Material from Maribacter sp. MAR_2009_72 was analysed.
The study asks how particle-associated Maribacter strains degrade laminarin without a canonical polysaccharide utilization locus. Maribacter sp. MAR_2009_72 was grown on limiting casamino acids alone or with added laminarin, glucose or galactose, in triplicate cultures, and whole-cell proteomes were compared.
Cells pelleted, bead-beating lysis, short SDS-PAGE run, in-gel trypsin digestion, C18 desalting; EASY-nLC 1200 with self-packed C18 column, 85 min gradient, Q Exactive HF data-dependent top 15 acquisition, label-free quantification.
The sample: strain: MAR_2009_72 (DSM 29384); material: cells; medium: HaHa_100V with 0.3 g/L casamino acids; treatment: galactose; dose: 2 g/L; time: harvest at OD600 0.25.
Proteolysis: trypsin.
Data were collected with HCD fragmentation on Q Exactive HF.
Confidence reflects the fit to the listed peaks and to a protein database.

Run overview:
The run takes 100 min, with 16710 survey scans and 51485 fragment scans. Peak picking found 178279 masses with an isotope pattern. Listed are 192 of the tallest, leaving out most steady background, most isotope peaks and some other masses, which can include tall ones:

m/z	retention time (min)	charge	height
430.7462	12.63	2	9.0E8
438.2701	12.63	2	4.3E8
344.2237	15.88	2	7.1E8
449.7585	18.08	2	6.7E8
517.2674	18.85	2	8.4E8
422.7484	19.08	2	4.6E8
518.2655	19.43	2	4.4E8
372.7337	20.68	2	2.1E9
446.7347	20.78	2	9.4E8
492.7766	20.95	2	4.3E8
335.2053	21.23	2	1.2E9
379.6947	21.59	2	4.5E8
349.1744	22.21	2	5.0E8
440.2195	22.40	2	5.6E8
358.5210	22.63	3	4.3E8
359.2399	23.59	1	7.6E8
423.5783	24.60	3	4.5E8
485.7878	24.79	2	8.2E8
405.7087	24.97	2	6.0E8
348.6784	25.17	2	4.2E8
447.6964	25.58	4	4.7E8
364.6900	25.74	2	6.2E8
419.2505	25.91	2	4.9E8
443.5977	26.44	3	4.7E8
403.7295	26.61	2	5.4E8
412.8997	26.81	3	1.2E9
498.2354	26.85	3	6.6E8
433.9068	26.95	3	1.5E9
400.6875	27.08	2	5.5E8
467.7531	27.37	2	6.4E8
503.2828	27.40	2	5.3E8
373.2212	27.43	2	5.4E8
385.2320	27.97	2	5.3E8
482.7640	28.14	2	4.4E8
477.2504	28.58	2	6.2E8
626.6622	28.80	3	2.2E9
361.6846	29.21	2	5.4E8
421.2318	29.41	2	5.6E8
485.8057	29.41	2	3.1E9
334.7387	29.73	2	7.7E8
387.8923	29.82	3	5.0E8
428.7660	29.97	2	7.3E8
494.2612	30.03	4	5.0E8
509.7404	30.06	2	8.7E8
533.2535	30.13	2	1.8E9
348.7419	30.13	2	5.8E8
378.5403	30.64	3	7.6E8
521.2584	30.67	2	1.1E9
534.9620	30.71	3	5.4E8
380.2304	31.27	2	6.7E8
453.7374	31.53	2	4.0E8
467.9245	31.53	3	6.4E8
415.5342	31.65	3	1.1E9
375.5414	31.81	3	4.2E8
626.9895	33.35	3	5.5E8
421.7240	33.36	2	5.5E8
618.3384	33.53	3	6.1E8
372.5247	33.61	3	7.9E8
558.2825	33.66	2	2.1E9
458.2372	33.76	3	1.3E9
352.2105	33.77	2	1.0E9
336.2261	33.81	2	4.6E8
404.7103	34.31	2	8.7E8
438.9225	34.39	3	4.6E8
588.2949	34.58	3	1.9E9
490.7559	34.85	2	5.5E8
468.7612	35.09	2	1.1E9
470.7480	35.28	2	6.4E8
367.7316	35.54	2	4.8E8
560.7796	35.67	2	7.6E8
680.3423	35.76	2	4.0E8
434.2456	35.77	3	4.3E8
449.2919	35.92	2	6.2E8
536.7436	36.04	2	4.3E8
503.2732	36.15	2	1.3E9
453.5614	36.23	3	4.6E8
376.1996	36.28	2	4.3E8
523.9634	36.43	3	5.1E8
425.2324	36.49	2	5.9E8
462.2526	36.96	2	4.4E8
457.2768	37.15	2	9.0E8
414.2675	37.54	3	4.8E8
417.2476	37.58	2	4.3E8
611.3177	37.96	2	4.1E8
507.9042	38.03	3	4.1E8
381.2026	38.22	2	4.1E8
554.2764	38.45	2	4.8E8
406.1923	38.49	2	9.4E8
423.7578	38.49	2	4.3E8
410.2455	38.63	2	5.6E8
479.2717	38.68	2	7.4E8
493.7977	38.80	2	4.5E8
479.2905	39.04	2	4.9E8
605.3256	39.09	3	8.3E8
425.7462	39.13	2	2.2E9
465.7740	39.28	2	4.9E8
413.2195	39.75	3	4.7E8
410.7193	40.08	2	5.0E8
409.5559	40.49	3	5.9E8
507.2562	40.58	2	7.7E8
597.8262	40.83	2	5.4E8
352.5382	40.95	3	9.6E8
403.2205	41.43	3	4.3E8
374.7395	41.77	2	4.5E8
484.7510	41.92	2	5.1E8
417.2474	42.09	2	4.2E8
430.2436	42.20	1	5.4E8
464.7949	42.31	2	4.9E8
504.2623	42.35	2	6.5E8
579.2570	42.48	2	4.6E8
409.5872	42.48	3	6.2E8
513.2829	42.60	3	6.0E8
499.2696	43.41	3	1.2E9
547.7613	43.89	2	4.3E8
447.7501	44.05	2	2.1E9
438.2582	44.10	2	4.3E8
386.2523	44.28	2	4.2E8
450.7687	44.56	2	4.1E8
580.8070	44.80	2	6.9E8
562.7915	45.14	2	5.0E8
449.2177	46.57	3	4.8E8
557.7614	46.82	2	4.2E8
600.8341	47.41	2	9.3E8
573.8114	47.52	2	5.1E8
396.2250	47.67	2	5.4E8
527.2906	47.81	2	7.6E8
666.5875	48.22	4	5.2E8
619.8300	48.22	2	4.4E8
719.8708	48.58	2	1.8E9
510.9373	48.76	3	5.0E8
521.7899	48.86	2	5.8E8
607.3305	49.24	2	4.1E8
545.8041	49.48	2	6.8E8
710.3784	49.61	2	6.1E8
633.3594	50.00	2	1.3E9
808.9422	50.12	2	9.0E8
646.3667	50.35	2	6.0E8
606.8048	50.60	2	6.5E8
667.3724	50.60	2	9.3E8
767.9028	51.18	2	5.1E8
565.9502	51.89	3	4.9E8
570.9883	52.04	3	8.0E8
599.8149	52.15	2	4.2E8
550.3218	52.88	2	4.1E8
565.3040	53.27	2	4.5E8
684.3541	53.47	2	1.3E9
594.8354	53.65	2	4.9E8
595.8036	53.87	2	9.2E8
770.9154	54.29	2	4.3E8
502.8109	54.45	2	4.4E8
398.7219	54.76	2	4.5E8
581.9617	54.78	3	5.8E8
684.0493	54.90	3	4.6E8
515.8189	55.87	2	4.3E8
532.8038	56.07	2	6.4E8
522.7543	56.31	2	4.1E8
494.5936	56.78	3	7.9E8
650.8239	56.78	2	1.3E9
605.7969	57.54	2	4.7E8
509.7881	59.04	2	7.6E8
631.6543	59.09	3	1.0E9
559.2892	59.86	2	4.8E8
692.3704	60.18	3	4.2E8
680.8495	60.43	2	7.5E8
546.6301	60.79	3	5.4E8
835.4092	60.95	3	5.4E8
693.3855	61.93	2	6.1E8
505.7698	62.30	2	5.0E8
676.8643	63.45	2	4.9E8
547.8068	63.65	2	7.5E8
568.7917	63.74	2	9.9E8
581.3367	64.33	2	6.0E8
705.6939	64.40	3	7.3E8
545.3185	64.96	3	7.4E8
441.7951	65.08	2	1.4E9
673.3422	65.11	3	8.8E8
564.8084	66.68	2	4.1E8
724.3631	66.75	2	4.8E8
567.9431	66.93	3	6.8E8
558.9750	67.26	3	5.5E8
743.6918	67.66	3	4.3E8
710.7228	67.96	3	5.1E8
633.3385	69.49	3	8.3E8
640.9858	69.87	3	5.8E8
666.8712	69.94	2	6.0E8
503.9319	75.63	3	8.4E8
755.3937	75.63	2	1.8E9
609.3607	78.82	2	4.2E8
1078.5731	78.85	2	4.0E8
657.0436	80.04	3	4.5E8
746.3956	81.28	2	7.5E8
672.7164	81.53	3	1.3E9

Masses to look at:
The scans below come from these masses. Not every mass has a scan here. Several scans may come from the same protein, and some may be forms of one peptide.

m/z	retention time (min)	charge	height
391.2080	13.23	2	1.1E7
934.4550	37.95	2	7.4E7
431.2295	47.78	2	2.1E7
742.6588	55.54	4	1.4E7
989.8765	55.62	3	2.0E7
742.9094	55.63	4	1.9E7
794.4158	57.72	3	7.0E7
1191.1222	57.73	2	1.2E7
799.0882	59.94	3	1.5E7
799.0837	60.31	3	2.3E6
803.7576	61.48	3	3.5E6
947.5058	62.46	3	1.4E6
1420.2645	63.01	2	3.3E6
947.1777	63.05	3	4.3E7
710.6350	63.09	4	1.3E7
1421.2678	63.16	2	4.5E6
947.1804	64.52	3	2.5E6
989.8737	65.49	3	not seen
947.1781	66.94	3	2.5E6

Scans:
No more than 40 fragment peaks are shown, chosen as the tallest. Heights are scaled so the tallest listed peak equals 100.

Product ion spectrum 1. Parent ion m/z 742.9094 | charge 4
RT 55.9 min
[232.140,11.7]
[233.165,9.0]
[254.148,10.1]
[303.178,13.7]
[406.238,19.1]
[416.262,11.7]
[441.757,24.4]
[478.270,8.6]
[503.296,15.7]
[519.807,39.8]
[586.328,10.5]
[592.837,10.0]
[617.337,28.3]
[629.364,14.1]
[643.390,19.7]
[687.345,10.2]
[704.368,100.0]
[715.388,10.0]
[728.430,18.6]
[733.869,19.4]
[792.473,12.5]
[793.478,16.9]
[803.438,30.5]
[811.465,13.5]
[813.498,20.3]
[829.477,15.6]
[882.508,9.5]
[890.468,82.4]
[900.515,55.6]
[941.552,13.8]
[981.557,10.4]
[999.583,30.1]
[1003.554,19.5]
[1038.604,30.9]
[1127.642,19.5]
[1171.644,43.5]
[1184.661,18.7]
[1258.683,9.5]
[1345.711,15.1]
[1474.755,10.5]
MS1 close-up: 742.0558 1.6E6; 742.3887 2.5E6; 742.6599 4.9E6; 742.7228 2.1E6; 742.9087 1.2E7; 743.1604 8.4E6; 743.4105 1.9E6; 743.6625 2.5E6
Rank 1: KATVTGAVTAVQGPVLESSPAISVSNSLAGR selected as M+1 (99%)
Protein: TonB-linked outer membrane protein, SusC/RagA family (SAMN05192540_1382, A0A1H4LQY5, Maribacter dokdonensis)
Annotation:
- y(7), 704.368
- y(9), 890.468
- b(10), 900.515
- y(12), 1171.644
- y(8), 803.438
- b(11), 999.583
- y(6), 617.337
- b(10)-H2O²⁺, 441.757
- y(10), 1003.554
- b(12), 1127.642
- b(9)-H2O²⁺, 406.238
- b(13), 1184.661
- b(8), 728.430
- y(5), 503.296
- b(9), 829.477
- y(14), 1345.711
- b(7), 629.364
- y(3), 303.178
- b(9)-H2O, 811.465
- y(4), 416.262
- y(2), 232.140
- y(15), 1474.755
- y(12)²⁺, 586.328
- y(7)-NH3, 687.345
- internal GPV, 254.148
- b(13)²⁺, 592.837
- b(10)-H2O, 882.508
- y(13), 1258.683

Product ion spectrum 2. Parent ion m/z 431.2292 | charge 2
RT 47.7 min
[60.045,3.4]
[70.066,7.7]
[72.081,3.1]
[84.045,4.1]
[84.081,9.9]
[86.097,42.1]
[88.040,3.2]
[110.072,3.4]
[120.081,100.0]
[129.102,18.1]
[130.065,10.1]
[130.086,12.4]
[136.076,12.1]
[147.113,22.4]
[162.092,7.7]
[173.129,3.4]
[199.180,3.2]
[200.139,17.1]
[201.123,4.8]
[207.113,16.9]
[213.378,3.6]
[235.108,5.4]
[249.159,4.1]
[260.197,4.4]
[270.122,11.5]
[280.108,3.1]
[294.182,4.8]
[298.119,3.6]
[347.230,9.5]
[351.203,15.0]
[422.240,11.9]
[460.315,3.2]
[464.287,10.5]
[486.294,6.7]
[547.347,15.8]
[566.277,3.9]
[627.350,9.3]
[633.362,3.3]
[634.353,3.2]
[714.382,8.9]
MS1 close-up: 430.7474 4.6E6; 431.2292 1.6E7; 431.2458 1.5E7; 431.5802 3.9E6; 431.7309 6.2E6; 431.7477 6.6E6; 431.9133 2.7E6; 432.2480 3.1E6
Rank 1: FSYIGFK (85%) / FSYLGFK (15%)
Protein: TonB-linked outer membrane protein, SusC/RagA family (SAMN05192540_1382, A0A1H4LQY5, Maribacter dokdonensis)
Annotation under the best match:
- imm. F, 120.081
- imm. L/I, 86.097
- y(1), 147.113
- y(1)-H2O, 129.102
- a(2), 207.113
- y(3), 351.203
- y(1)-NH3, 130.086
- imm. Y, 136.076
- y(4), 464.287
- imm. K-NH3, 84.081
- y(5), 627.350
- y(6), 714.382
- b(2), 235.108
- y(2), 294.182
- imm. S, 60.045

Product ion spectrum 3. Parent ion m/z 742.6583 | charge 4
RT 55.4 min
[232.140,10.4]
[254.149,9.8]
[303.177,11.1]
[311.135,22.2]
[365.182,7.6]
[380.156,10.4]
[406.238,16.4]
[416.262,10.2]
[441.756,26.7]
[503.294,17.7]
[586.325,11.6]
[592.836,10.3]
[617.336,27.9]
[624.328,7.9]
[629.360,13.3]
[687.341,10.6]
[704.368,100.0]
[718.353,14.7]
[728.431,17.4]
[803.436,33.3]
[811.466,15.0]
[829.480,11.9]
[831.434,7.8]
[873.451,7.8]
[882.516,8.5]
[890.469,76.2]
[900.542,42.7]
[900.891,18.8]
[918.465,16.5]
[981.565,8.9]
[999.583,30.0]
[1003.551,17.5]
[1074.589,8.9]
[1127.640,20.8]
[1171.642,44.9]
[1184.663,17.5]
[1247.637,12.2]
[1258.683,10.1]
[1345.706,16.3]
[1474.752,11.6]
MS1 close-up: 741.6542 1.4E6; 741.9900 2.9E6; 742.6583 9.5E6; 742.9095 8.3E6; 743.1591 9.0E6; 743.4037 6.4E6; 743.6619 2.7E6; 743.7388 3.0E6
Rank 1: KATVTGAVTAVQGPVLESSPAISVSNSLAGR (99%)
Protein: TonB-linked outer membrane protein, SusC/RagA family (SAMN05192540_1382, A0A1H4LQY5, Maribacter dokdonensis)
Annotation:
- y(7), 704.368
- y(9), 890.469
- y(12), 1171.642
- y(8), 803.436
- b(11), 999.583
- y(6), 617.336
- b(10)-H2O²⁺, 441.756
- b(12), 1127.640
- y(5), 503.294
- b(13), 1184.663
- y(10), 1003.551
- b(8), 728.431
- b(9)-H2O²⁺, 406.238
- y(14), 1345.706
- b(9)-H2O, 811.466
- b(7), 629.360
- b(9), 829.480
- y(15), 1474.752
- y(12)²⁺, 586.325
- y(3), 303.177
- y(7)-NH3, 687.341
- y(2), 232.140
- b(13)²⁺, 592.836
- y(4), 416.262
- y(13), 1258.683
- internal GPV, 254.149
- y(11), 1074.589
- b(11)-H2O, 981.565
- y(9)-NH3, 873.451

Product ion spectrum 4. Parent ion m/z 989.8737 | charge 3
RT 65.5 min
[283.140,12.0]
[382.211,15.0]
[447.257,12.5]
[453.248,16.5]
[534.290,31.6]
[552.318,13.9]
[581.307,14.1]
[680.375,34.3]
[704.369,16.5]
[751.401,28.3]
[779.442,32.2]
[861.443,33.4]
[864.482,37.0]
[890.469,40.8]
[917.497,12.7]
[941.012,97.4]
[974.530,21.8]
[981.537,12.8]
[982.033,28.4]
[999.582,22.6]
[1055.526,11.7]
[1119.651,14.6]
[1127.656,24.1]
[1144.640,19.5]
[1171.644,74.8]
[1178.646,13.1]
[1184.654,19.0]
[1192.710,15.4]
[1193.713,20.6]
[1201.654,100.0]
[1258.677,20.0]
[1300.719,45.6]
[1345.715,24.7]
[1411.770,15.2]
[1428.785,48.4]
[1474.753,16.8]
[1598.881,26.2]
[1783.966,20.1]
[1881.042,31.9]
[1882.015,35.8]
The same neutral mass as scan 3, at another charge, but 10 min later. Recurring here: that scan's b(12), b(13), y(7), y(9), y(12), y(13), y(14) and y(15).
Rank 1: KATVTGAVTAVQGPVLESSPAISVSNSLAGR (90%)
Protein: TonB-linked outer membrane protein, SusC/RagA family (SAMN05192540_1382, A0A1H4LQY5, Maribacter dokdonensis)
Annotation:
- y(12), 1171.644
- y(9), 890.469
- y(14), 1345.715
- b(12), 1127.656
- b(11), 999.582
- b(21)-NH3²⁺, 974.530
- y(18), 1783.966
- y(13), 1258.677
- b(13), 1184.654
- y(15), 1474.753
- y(7), 704.369
- internal VQGP, 382.211
- internal QGP, 283.140

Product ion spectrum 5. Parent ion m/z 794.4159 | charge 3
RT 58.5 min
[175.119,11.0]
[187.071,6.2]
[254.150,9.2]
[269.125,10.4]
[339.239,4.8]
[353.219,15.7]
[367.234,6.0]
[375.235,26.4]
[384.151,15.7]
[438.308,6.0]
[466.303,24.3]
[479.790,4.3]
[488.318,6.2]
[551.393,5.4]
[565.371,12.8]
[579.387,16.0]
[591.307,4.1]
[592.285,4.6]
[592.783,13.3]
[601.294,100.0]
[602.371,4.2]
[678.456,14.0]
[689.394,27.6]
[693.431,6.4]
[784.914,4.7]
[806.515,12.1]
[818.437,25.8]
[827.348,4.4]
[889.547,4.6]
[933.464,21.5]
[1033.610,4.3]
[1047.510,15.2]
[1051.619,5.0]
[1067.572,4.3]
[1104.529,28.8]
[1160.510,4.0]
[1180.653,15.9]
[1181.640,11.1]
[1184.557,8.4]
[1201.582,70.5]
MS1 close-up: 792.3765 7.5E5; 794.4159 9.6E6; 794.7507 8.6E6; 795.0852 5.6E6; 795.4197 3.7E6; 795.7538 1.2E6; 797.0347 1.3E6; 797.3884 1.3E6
Rank 1: LPGVVIVQTSGEPGNDESNISIR (99%)
Protein: TonB-linked outer membrane protein, SusC/RagA family (SAMN05192540_1382, A0A1H4LQY5, Maribacter dokdonensis)
Annotation:
- y(11)²⁺, 601.294
- y(11), 1201.582
- y(10), 1104.529
- y(6), 689.394
- y(3), 375.235
- y(7), 818.437
- b(5), 466.303
- y(8), 933.464
- b(6), 579.387
- b(12), 1180.653
- internal PGVV, 353.219
- internal PGND, 384.151
- y(9), 1047.510
- b(7), 678.456
- y(11)-NH3²⁺, 592.783
- internal PGVVIV, 565.371
- b(8), 806.515
- y(1), 175.119
- internal PGN, 269.125
- internal PGV, 254.150
- y(11)-NH3, 1184.557
- y(4), 488.318
- internal GE, 187.071
- a(5), 438.308
- b(4), 367.234
- a(6), 551.393
- b(11), 1051.619
- a(4), 339.239
- b(9)-H2O, 889.547
- y(11)-H2O²⁺, 592.285
- b(11)-H2O, 1033.610

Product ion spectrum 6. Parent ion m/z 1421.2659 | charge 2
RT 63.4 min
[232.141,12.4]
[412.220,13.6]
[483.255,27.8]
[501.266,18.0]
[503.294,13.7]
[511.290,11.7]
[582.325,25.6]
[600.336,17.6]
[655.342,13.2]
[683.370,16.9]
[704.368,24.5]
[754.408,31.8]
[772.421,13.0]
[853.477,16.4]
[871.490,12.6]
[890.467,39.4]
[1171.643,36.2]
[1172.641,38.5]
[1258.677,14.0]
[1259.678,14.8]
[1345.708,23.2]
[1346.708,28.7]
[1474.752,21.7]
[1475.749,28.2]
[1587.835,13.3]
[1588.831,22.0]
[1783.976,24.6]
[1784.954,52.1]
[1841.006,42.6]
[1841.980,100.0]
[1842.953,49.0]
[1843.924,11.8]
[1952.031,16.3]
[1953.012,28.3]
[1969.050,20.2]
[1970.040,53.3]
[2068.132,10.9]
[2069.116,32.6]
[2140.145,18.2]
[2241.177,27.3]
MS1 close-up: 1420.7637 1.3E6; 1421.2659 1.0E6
Rank 1: ATVTGAVTAVQGPVLESSPAISVSNSLAGR selected as M+2 (80%) / ATVTGAVTAVQ[+0.9840]GPVLESSPAISVSNSLAGR selected as M+1 (20%)
Protein: TonB-linked outer membrane protein, SusC/RagA family (SAMN05192540_1382, A0A1H4LQY5, Maribacter dokdonensis)
Annotation under the best match:
- y(20) isotope, 1970.040
- y(9), 890.467
- y(12) isotope, 1172.641
- y(12), 1171.643
- b(9)-H2O, 754.408
- y(14) isotope, 1346.708
- y(15) isotope, 1475.749
- b(6)-H2O, 483.255
- b(7)-H2O, 582.325
- y(7), 704.368
- y(14), 1345.708
- y(16) isotope, 1588.831
- y(15), 1474.752
- y(20), 1969.050
- b(6), 501.266
- b(7), 600.336
- b(8)-H2O, 683.370
- b(10)-H2O, 853.477
- y(13) isotope, 1259.678
- y(13), 1258.677
- y(5), 503.294
- b(5)-H2O, 412.220
- y(16), 1587.835
- b(9), 772.421
- b(10), 871.490
- y(2), 232.141

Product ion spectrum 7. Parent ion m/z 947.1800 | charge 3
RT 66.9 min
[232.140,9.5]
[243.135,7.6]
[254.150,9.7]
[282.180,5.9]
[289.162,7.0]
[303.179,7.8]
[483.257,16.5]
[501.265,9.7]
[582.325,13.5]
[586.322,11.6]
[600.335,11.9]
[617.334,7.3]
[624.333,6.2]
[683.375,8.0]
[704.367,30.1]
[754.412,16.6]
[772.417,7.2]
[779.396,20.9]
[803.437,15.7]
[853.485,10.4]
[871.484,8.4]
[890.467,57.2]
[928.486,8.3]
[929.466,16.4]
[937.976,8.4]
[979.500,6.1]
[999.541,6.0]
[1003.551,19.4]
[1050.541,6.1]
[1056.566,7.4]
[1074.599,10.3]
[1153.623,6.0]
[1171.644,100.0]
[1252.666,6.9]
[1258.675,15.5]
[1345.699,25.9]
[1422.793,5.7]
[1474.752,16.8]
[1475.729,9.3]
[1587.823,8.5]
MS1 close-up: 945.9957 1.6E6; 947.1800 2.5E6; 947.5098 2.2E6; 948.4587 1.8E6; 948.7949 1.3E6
Against scan 4, this peptide measures about 128.08 Da lighter. The peaks in common include scan 4's y(7), y(9), y(12), y(13), y(14) and y(15). Moved by the same mass: that scan's b(11) to 871.484 (b(10) here), b(13) to 1056.566 (b(12) here).
Rank 1: ATVTGAVTAVQGPVLESSPAISVSNSLAGR (99%)
Protein: TonB-linked outer membrane protein, SusC/RagA family (SAMN05192540_1382, A0A1H4LQY5, Maribacter dokdonensis)
Annotation:
- y(12), 1171.644
- y(9), 890.467
- y(7), 704.367
- y(14), 1345.699
- y(10), 1003.551
- y(15), 1474.752
- b(9)-H2O, 754.412
- b(6)-H2O, 483.257
- y(8), 803.437
- y(13), 1258.675
- b(7)-H2O, 582.325
- b(7), 600.335
- y(12)²⁺, 586.322
- b(10)-H2O, 853.485
- y(11), 1074.599
- b(6), 501.265
- b(3)-H2O, 254.150
- y(2), 232.140
- y(16), 1587.823
- b(10), 871.484
- b(8)-H2O, 683.375
- y(3), 303.179
- internal LE, 243.135
- b(12), 1056.566
- y(6), 617.334
- b(9), 772.417
- b(11), 999.541
- b(13), 1153.623
- internal PAI, 282.180

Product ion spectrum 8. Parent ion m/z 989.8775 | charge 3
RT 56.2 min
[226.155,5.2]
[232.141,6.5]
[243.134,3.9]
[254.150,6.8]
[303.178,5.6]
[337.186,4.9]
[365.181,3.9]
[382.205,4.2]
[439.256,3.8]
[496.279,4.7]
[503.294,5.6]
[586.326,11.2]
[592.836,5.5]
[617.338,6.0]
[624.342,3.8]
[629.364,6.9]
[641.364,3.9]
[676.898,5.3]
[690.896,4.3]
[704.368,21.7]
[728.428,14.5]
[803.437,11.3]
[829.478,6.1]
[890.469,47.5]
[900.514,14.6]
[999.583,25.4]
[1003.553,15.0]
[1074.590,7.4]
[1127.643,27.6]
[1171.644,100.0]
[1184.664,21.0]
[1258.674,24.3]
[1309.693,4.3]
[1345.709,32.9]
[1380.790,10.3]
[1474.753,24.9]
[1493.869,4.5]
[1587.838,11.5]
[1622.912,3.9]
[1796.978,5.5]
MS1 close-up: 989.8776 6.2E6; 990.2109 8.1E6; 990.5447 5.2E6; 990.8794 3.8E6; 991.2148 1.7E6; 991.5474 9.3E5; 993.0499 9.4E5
Same neutral mass as scan 3, in a different charge state. Shared peaks include scan 3's y(9), y(10), y(11), y(12), y(12)²⁺, y(13), y(14) and y(15).
Rank 1: KATVTGAVTAVQGPVLESSPAISVSNSLAGR (99%)
Protein: TonB-linked outer membrane protein, SusC/RagA family (SAMN05192540_1382, A0A1H4LQY5, Maribacter dokdonensis)
Annotation:
- y(12), 1171.644
- y(9), 890.469
- y(14), 1345.709
- b(12), 1127.643
- b(11), 999.583
- y(15), 1474.753
- y(13), 1258.674
- y(7), 704.368
- b(13), 1184.664
- y(10), 1003.553
- b(10), 900.514
- b(8), 728.428
- y(16), 1587.838
- y(8), 803.437
- y(12)²⁺, 586.326
- b(15), 1380.790
- y(11), 1074.590
- b(7), 629.364
- internal GPV, 254.150
- y(2), 232.141
- b(9), 829.478
- y(6), 617.338
- y(3), 303.178
- y(5), 503.294
- b(19), 1796.978
- b(13)²⁺, 592.836
- b(16), 1493.869
- b(15)²⁺, 690.896
- internal LE, 243.134
- b(14)²⁺, 641.364
- b(17), 1622.912
- internal PVLE, 439.256

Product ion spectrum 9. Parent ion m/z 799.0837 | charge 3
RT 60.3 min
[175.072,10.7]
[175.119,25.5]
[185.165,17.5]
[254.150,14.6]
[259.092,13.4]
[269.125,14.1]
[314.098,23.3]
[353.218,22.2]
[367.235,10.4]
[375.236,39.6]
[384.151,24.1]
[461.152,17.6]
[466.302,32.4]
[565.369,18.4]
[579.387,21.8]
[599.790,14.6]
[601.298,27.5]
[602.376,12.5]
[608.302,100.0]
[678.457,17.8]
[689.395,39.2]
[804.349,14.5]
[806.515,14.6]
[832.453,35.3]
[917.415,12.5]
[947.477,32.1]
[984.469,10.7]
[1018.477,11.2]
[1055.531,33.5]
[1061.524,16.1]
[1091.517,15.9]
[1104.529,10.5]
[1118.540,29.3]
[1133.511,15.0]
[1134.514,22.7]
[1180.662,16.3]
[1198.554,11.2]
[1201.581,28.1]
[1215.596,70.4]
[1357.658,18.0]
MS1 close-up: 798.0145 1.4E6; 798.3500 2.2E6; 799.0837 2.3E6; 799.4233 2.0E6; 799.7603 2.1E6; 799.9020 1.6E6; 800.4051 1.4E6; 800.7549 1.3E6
Compared with scan 5, the neutral mass is about 14.00 Da heavier. Recurring here: scan 5's b(5), b(6), b(7), b(8), b(12), y(1), y(3) and y(6). Shifted by that mass: scan 5's y(7) to 832.453, y(8) to 947.477, y(9) to 1061.524, y(10) to 1118.540, y(11) to 1215.596.
Rank 1: LPGVVIVQTSGEPGNDE[+14.0157]SNISIR (90%)
Protein: TonB-linked outer membrane protein, SusC/RagA family (SAMN05192540_1382, A0A1H4LQY5, Maribacter dokdonensis)
Annotation:
- y(11)²⁺, 608.302
- y(11), 1215.596
- y(3), 375.236
- y(6), 689.395
- y(7), 832.453
- b(5), 466.302
- y(8), 947.477
- y(10), 1118.540
- y(1), 175.119
- internal PGND, 384.151
- internal PGVV, 353.218
- b(6), 579.387
- internal PGVVIV, 565.369
- b(7), 678.457
- b(12), 1180.662
- y(9), 1061.524
- b(8), 806.515
- internal PGV, 254.150
- y(11)-NH3²⁺, 599.790
- internal PGN, 269.125
- internal DE[+14.0157], 259.092
- b(4), 367.235

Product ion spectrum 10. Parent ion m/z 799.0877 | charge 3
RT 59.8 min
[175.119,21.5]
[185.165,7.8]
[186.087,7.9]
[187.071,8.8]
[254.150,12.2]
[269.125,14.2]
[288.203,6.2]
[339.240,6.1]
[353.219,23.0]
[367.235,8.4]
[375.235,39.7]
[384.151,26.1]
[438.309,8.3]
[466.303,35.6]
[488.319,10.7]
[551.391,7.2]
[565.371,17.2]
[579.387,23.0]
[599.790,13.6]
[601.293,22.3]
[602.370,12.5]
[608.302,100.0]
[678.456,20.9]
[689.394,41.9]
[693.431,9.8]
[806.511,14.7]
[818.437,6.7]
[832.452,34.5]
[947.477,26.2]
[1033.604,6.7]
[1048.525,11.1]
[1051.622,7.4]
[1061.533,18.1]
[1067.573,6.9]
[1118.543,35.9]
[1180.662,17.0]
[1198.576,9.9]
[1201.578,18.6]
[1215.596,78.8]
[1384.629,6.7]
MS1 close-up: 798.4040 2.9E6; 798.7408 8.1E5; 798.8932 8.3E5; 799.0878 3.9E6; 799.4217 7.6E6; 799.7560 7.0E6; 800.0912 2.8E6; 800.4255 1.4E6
Same precursor as scan 9. The peaks in common include that scan's y(1), y(3), y(6), y(7), y(8), y(10), y(11) and y(11)²⁺.
Rank 1: LPGVVIVQTSGEPGNDE[+14.0157]SNISIR (85%) / LPGVVIVQTSGEPGND[+14.0157]ESNISIR (5%)
Protein: TonB-linked outer membrane protein, SusC/RagA family (SAMN05192540_1382, A0A1H4LQY5, Maribacter dokdonensis)
Annotation under the best match:
- y(11)²⁺, 608.302
- y(11), 1215.596
- y(6), 689.394
- y(3), 375.235
- y(10), 1118.543
- b(5), 466.303
- y(7), 832.452
- y(8), 947.477
- internal PGND, 384.151
- b(6), 579.387
- internal PGVV, 353.219
- y(1), 175.119
- b(7), 678.456
- internal PGVVIV, 565.371
- b(12), 1180.662
- b(8), 806.511
- internal PGN, 269.125
- y(11)-NH3²⁺, 599.790
- internal PGV, 254.150
- y(4), 488.319
- y(11)-NH3, 1198.576
- internal GE, 187.071
- b(4), 367.235
- a(5), 438.309
- b(11), 1051.622
- a(6), 551.391
- y(13)-NH3, 1384.629
- b(11)-H2O, 1033.604
- y(2), 288.203
- a(4), 339.240

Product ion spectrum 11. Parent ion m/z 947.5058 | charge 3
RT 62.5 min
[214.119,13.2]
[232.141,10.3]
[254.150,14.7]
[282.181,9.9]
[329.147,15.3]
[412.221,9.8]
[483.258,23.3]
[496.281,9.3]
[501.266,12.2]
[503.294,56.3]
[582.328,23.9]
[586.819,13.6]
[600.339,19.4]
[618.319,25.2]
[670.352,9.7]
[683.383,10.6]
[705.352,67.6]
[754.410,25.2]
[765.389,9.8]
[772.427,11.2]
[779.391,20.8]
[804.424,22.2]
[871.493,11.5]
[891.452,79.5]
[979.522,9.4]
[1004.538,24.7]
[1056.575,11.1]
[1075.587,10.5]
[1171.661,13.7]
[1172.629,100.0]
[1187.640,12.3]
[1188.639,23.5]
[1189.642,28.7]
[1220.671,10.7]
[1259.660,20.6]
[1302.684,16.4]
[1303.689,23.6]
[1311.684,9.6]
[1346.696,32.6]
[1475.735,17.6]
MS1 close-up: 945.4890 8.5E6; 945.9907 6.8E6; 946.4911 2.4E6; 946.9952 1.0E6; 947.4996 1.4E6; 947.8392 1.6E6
Compared with scan 7, the neutral mass is about 0.98 Da heavier. The peaks in common include that scan's b(6), b(7), b(9), b(10), b(12) and y(2). Moved by the same mass: scan 7's y(6) to 618.319, y(7) to 705.352, y(8) to 804.424, y(9) to 891.452, y(10) to 1004.538.
Rank 1: ATVTGAVTAVQGPVLESSPAISVSN[+0.9840]SLAGR (99%)
Protein: TonB-linked outer membrane protein, SusC/RagA family (SAMN05192540_1382, A0A1H4LQY5, Maribacter dokdonensis)
Annotation:
- y(12), 1172.629
- y(9), 891.452
- y(7), 705.352
- y(5), 503.294
- y(14), 1346.696
- y(6), 618.319
- b(9)-H2O, 754.410
- y(10), 1004.538
- b(7)-H2O, 582.328
- b(6)-H2O, 483.258
- y(8), 804.424
- y(13), 1259.660
- b(7), 600.339
- y(15), 1475.735
- b(3)-H2O, 254.150
- y(12)²⁺, 586.819
- b(6), 501.266
- b(10), 871.493
- b(9), 772.427
- b(12), 1056.575
- b(8)-H2O, 683.383
- y(11), 1075.587
- y(2), 232.141
- internal PAI, 282.181
- b(5)-H2O, 412.221

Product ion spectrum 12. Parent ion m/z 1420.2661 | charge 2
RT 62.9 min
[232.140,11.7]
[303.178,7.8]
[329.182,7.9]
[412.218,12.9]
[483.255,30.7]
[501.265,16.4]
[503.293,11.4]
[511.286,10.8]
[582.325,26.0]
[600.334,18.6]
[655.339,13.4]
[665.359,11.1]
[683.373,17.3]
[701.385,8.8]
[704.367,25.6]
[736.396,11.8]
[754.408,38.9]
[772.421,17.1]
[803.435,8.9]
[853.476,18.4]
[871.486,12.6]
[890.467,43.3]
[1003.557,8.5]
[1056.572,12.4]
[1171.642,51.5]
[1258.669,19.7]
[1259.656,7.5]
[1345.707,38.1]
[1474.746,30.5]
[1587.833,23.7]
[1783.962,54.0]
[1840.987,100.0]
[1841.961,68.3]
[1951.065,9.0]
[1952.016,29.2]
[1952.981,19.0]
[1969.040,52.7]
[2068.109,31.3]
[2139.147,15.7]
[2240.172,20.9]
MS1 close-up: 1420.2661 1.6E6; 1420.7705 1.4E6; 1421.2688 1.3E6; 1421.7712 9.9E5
The same neutral mass as scan 7, at another charge, but 4 min earlier. Recurring here: scan 7's y(8), y(9), y(10), y(12), y(13), y(14), y(15) and y(16).
Rank 1: ATVTGAVTAVQGPVLESSPAISVSNSLAGR (98%)
Protein: TonB-linked outer membrane protein, SusC/RagA family (SAMN05192540_1382, A0A1H4LQY5, Maribacter dokdonensis)
Annotation:
- y(19), 1840.987
- y(18), 1783.962
- y(20), 1969.040
- y(12), 1171.642
- y(9), 890.467
- b(9)-H2O, 754.408
- y(14), 1345.707
- y(21), 2068.109
- b(6)-H2O, 483.255
- y(15), 1474.746
- y(20)-NH3, 1952.016
- b(7)-H2O, 582.325
- y(7), 704.367
- y(16), 1587.833
- y(23), 2240.172
- y(13), 1258.669
- b(7), 600.334
- b(10)-H2O, 853.476
- b(8)-H2O, 683.373
- b(9), 772.421
- b(6), 501.265
- y(22), 2139.147
- b(5)-H2O, 412.218
- b(10), 871.486
- b(12), 1056.572
- y(2), 232.140
- y(5), 503.293
- y(8), 803.435
- b(8), 701.385
- y(10), 1003.557
- internal VTGA, 329.182
- y(3), 303.178

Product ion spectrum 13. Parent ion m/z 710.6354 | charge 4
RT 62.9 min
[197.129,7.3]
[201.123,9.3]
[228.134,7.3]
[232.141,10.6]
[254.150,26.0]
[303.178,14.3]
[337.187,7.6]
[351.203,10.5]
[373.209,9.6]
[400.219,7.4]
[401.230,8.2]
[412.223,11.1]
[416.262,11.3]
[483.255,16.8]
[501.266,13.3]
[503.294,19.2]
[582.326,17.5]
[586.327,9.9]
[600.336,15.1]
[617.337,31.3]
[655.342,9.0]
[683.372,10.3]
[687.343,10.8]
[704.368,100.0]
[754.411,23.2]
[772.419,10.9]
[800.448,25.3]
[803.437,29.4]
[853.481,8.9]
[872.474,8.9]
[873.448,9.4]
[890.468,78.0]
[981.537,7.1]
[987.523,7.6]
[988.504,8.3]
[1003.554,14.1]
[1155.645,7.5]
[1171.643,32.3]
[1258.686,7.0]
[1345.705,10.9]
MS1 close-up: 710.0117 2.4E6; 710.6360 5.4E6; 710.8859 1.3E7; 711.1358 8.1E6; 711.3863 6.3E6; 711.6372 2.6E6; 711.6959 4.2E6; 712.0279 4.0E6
Same neutral mass as scan 12, in a different charge state and at about the same time. Shared peaks include that scan's y(5), y(7), y(8), y(9), y(10), y(12), y(13) and y(14).
Rank 1: ATVTGAVTAVQGPVLESSPAISVSNSLAGR (99%)
Protein: TonB-linked outer membrane protein, SusC/RagA family (SAMN05192540_1382, A0A1H4LQY5, Maribacter dokdonensis)
Annotation:
- y(7), 704.368
- y(9), 890.468
- y(12), 1171.643
- y(6), 617.337
- y(8), 803.437
- b(3)-H2O, 254.150
- b(9)-H2O, 754.411
- y(5), 503.294
- b(7)-H2O, 582.326
- b(6)-H2O, 483.255
- b(7), 600.336
- y(3), 303.178
- y(10), 1003.554
- b(6), 501.266
- y(4), 416.262
- b(5)-H2O, 412.223
- b(9), 772.419
- y(14), 1345.705
- y(7)-NH3, 687.343
- y(2), 232.141
- b(8)-H2O, 683.372
- y(12)²⁺, 586.327
- b(4), 373.209
- y(9)-NH3, 873.448
- internal TV, 201.123
- b(10)-H2O, 853.481
- internal TAVQ, 400.219
- internal PV, 197.129
- internal VQ, 228.134
- b(11)-H2O, 981.537
- y(13), 1258.686

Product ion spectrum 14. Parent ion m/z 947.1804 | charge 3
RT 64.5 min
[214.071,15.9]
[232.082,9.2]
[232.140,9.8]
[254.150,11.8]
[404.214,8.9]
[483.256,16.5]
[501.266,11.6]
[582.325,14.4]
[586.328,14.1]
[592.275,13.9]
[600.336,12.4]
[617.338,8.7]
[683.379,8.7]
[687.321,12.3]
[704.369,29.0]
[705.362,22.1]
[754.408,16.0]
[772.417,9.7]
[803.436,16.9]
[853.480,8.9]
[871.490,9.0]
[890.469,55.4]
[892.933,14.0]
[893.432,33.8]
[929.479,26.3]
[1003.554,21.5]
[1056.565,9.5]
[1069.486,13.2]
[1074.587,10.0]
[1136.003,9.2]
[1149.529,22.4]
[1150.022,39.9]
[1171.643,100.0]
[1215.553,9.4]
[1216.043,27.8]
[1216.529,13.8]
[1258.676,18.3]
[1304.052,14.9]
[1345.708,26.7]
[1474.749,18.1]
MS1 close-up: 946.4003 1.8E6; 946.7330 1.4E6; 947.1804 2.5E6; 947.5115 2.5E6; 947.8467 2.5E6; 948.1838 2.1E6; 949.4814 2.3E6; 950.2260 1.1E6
The same precursor as scan 7, but 2 min earlier. Shared peaks include scan 7's y(9), y(10), y(11), y(12), y(12)²⁺, y(13), y(14) and y(15).
Rank 1: ATVTGAVTAVQGPVLESSPAISVSNSLAGR (99%)
Protein: TonB-linked outer membrane protein, SusC/RagA family (SAMN05192540_1382, A0A1H4LQY5, Maribacter dokdonensis)
Annotation:
- y(12), 1171.643
- y(9), 890.469
- y(7), 704.369
- y(14), 1345.708
- y(10), 1003.554
- y(13), 1258.676
- y(15), 1474.749
- y(8), 803.436
- b(6)-H2O, 483.256
- b(9)-H2O, 754.408
- b(7)-H2O, 582.325
- y(12)²⁺, 586.328
- b(7), 600.336
- b(3)-H2O, 254.150
- b(6), 501.266
- y(11), 1074.587
- y(2), 232.140
- b(9), 772.417
- b(12), 1056.565
- b(10), 871.490
- b(10)-H2O, 853.480
- y(6), 617.338
- b(8)-H2O, 683.379

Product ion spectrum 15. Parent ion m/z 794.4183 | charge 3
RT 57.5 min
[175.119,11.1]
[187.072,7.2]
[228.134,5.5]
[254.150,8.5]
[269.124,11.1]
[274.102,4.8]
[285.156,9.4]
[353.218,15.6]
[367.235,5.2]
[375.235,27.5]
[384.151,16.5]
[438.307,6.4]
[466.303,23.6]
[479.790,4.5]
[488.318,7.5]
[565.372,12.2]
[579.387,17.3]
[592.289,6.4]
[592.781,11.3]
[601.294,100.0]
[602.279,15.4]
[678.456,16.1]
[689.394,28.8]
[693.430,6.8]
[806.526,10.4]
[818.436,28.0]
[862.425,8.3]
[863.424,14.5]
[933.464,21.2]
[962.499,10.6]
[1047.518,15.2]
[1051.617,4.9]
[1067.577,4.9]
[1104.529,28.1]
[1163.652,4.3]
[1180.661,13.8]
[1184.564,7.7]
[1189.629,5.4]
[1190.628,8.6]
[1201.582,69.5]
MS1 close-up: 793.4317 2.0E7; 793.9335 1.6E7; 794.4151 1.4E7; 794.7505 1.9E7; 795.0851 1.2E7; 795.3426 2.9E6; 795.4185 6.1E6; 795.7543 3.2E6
Same precursor as scan 5. The peaks in common include scan 5's y(3), y(4), y(6), y(7), y(8), y(10), y(11) and y(11)²⁺.
Rank 1: LPGVVIVQTSGEPGNDESNISIR (99%)
Protein: TonB-linked outer membrane protein, SusC/RagA family (SAMN05192540_1382, A0A1H4LQY5, Maribacter dokdonensis)
Annotation:
- y(11)²⁺, 601.294
- y(11), 1201.582
- y(6), 689.394
- y(10), 1104.529
- y(7), 818.436
- y(3), 375.235
- b(5), 466.303
- y(8), 933.464
- b(6), 579.387
- internal PGND, 384.151
- b(7), 678.456
- internal PGVV, 353.218
- b(12), 1180.661
- internal PGVVIV, 565.372
- y(11)-NH3²⁺, 592.781
- internal PGN, 269.124
- y(1), 175.119
- internal PGV, 254.150
- y(11)-NH3, 1184.564
- y(4), 488.318
- internal GE, 187.072
- y(11)-H2O²⁺, 592.289
- a(5), 438.307
- internal VQ, 228.134
- b(4), 367.235
- b(11), 1051.617
- internal SGE, 274.102

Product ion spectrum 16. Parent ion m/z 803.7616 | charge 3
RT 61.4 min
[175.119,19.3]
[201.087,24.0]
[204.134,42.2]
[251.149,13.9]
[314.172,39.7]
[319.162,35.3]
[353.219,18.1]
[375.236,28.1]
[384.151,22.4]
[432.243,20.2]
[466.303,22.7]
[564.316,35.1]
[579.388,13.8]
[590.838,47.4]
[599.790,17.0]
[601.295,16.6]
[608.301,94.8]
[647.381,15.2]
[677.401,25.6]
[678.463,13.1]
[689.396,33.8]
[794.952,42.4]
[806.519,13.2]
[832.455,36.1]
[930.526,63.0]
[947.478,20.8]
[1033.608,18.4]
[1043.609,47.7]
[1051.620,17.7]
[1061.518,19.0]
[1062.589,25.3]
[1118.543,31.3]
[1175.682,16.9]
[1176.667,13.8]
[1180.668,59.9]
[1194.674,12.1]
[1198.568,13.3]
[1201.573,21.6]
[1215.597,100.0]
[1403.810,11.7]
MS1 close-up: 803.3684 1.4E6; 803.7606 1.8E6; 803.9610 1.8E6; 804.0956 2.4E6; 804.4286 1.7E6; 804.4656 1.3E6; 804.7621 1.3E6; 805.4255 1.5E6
Relative to scan 10, the neutral mass is about 14.02 Da heavier. Shared peaks include scan 10's y(1), y(3), y(6), y(7), y(8), y(10), y(11) and y(11)²⁺. Shifted by that mass: scan 10's b(12) to 1194.674.
Rank 1: LPGVVIVQTSGE[+14.0157]PGNDE[+14.0157]SNISIR (90%)
Protein: TonB-linked outer membrane protein, SusC/RagA family (SAMN05192540_1382, A0A1H4LQY5, Maribacter dokdonensis)
Annotation:
- y(11), 1215.597
- y(11)²⁺, 608.301
- y(7), 832.455
- y(6), 689.396
- y(10), 1118.543
- y(3), 375.236
- internal GE[+14.0157], 201.087
- b(5), 466.303
- internal PGND, 384.151
- y(8), 947.478
- y(1), 175.119
- y(9), 1061.518
- b(11)-H2O, 1033.608
- internal PGVV, 353.219
- b(11), 1051.620
- y(11)-NH3²⁺, 599.790
- b(6), 579.388
- b(12)-H2O, 1176.667
- y(11)-NH3, 1198.568
- b(8), 806.519
- b(7), 678.463
- b(12), 1194.674

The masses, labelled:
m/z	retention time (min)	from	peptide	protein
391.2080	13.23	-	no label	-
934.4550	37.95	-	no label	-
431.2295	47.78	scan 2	FSYIGFK	TonB-linked outer membrane protein, SusC/RagA family (A0A1H4LQY5)
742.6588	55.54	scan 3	KATVTGAVTAVQGPVLESSPAISVSNSLAGR	TonB-linked outer membrane protein, SusC/RagA family (A0A1H4LQY5)
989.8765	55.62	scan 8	KATVTGAVTAVQGPVLESSPAISVSNSLAGR	TonB-linked outer membrane protein, SusC/RagA family (A0A1H4LQY5)
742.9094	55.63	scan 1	KATVTGAVTAVQGPVLESSPAISVSNSLAGR selected as M+1	TonB-linked outer membrane protein, SusC/RagA family (A0A1H4LQY5)
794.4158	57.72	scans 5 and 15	LPGVVIVQTSGEPGNDESNISIR	TonB-linked outer membrane protein, SusC/RagA family (A0A1H4LQY5)
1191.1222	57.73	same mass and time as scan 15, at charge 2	LPGVVIVQTSGEPGNDESNISIR	TonB-linked outer membrane protein, SusC/RagA family (A0A1H4LQY5)
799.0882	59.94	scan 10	LPGVVIVQTSGEPGNDE[+14.0157]SNISIR (site uncertain)	TonB-linked outer membrane protein, SusC/RagA family (A0A1H4LQY5)
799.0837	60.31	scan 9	LPGVVIVQTSGEPGNDE[+14.0157]SNISIR	TonB-linked outer membrane protein, SusC/RagA family (A0A1H4LQY5)
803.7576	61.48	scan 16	LPGVVIVQTSGE[+14.0157]PGNDE[+14.0157]SNISIR	TonB-linked outer membrane protein, SusC/RagA family (A0A1H4LQY5)
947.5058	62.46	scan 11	ATVTGAVTAVQGPVLESSPAISVSN[+0.9840]SLAGR	TonB-linked outer membrane protein, SusC/RagA family (A0A1H4LQY5)
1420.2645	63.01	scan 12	ATVTGAVTAVQGPVLESSPAISVSNSLAGR	TonB-linked outer membrane protein, SusC/RagA family (A0A1H4LQY5)
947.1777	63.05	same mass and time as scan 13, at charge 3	ATVTGAVTAVQGPVLESSPAISVSNSLAGR	TonB-linked outer membrane protein, SusC/RagA family (A0A1H4LQY5)
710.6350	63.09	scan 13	ATVTGAVTAVQGPVLESSPAISVSNSLAGR	TonB-linked outer membrane protein, SusC/RagA family (A0A1H4LQY5)
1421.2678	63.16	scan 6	ATVTGAVTAVQGPVLESSPAISVSNSLAGR selected as M+2 (uncertain)	TonB-linked outer membrane protein, SusC/RagA family (A0A1H4LQY5)
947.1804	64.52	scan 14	ATVTGAVTAVQGPVLESSPAISVSNSLAGR	TonB-linked outer membrane protein, SusC/RagA family (A0A1H4LQY5)
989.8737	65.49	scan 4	KATVTGAVTAVQGPVLESSPAISVSNSLAGR	TonB-linked outer membrane protein, SusC/RagA family (A0A1H4LQY5)
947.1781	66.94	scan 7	ATVTGAVTAVQGPVLESSPAISVSNSLAGR	TonB-linked outer membrane protein, SusC/RagA family (A0A1H4LQY5)

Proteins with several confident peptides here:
- Scans 1, 2, 3, 4, 5, 6, 7, 8, 9, 10, 11, 12, 13, 14, 15 and 16: 4 peptides of TonB-linked outer membrane protein, SusC/RagA family (SAMN05192540_1382, A0A1H4LQY5, Maribacter dokdonensis). These scans cover residues 88-94 and 130-183 of its 1083 residues.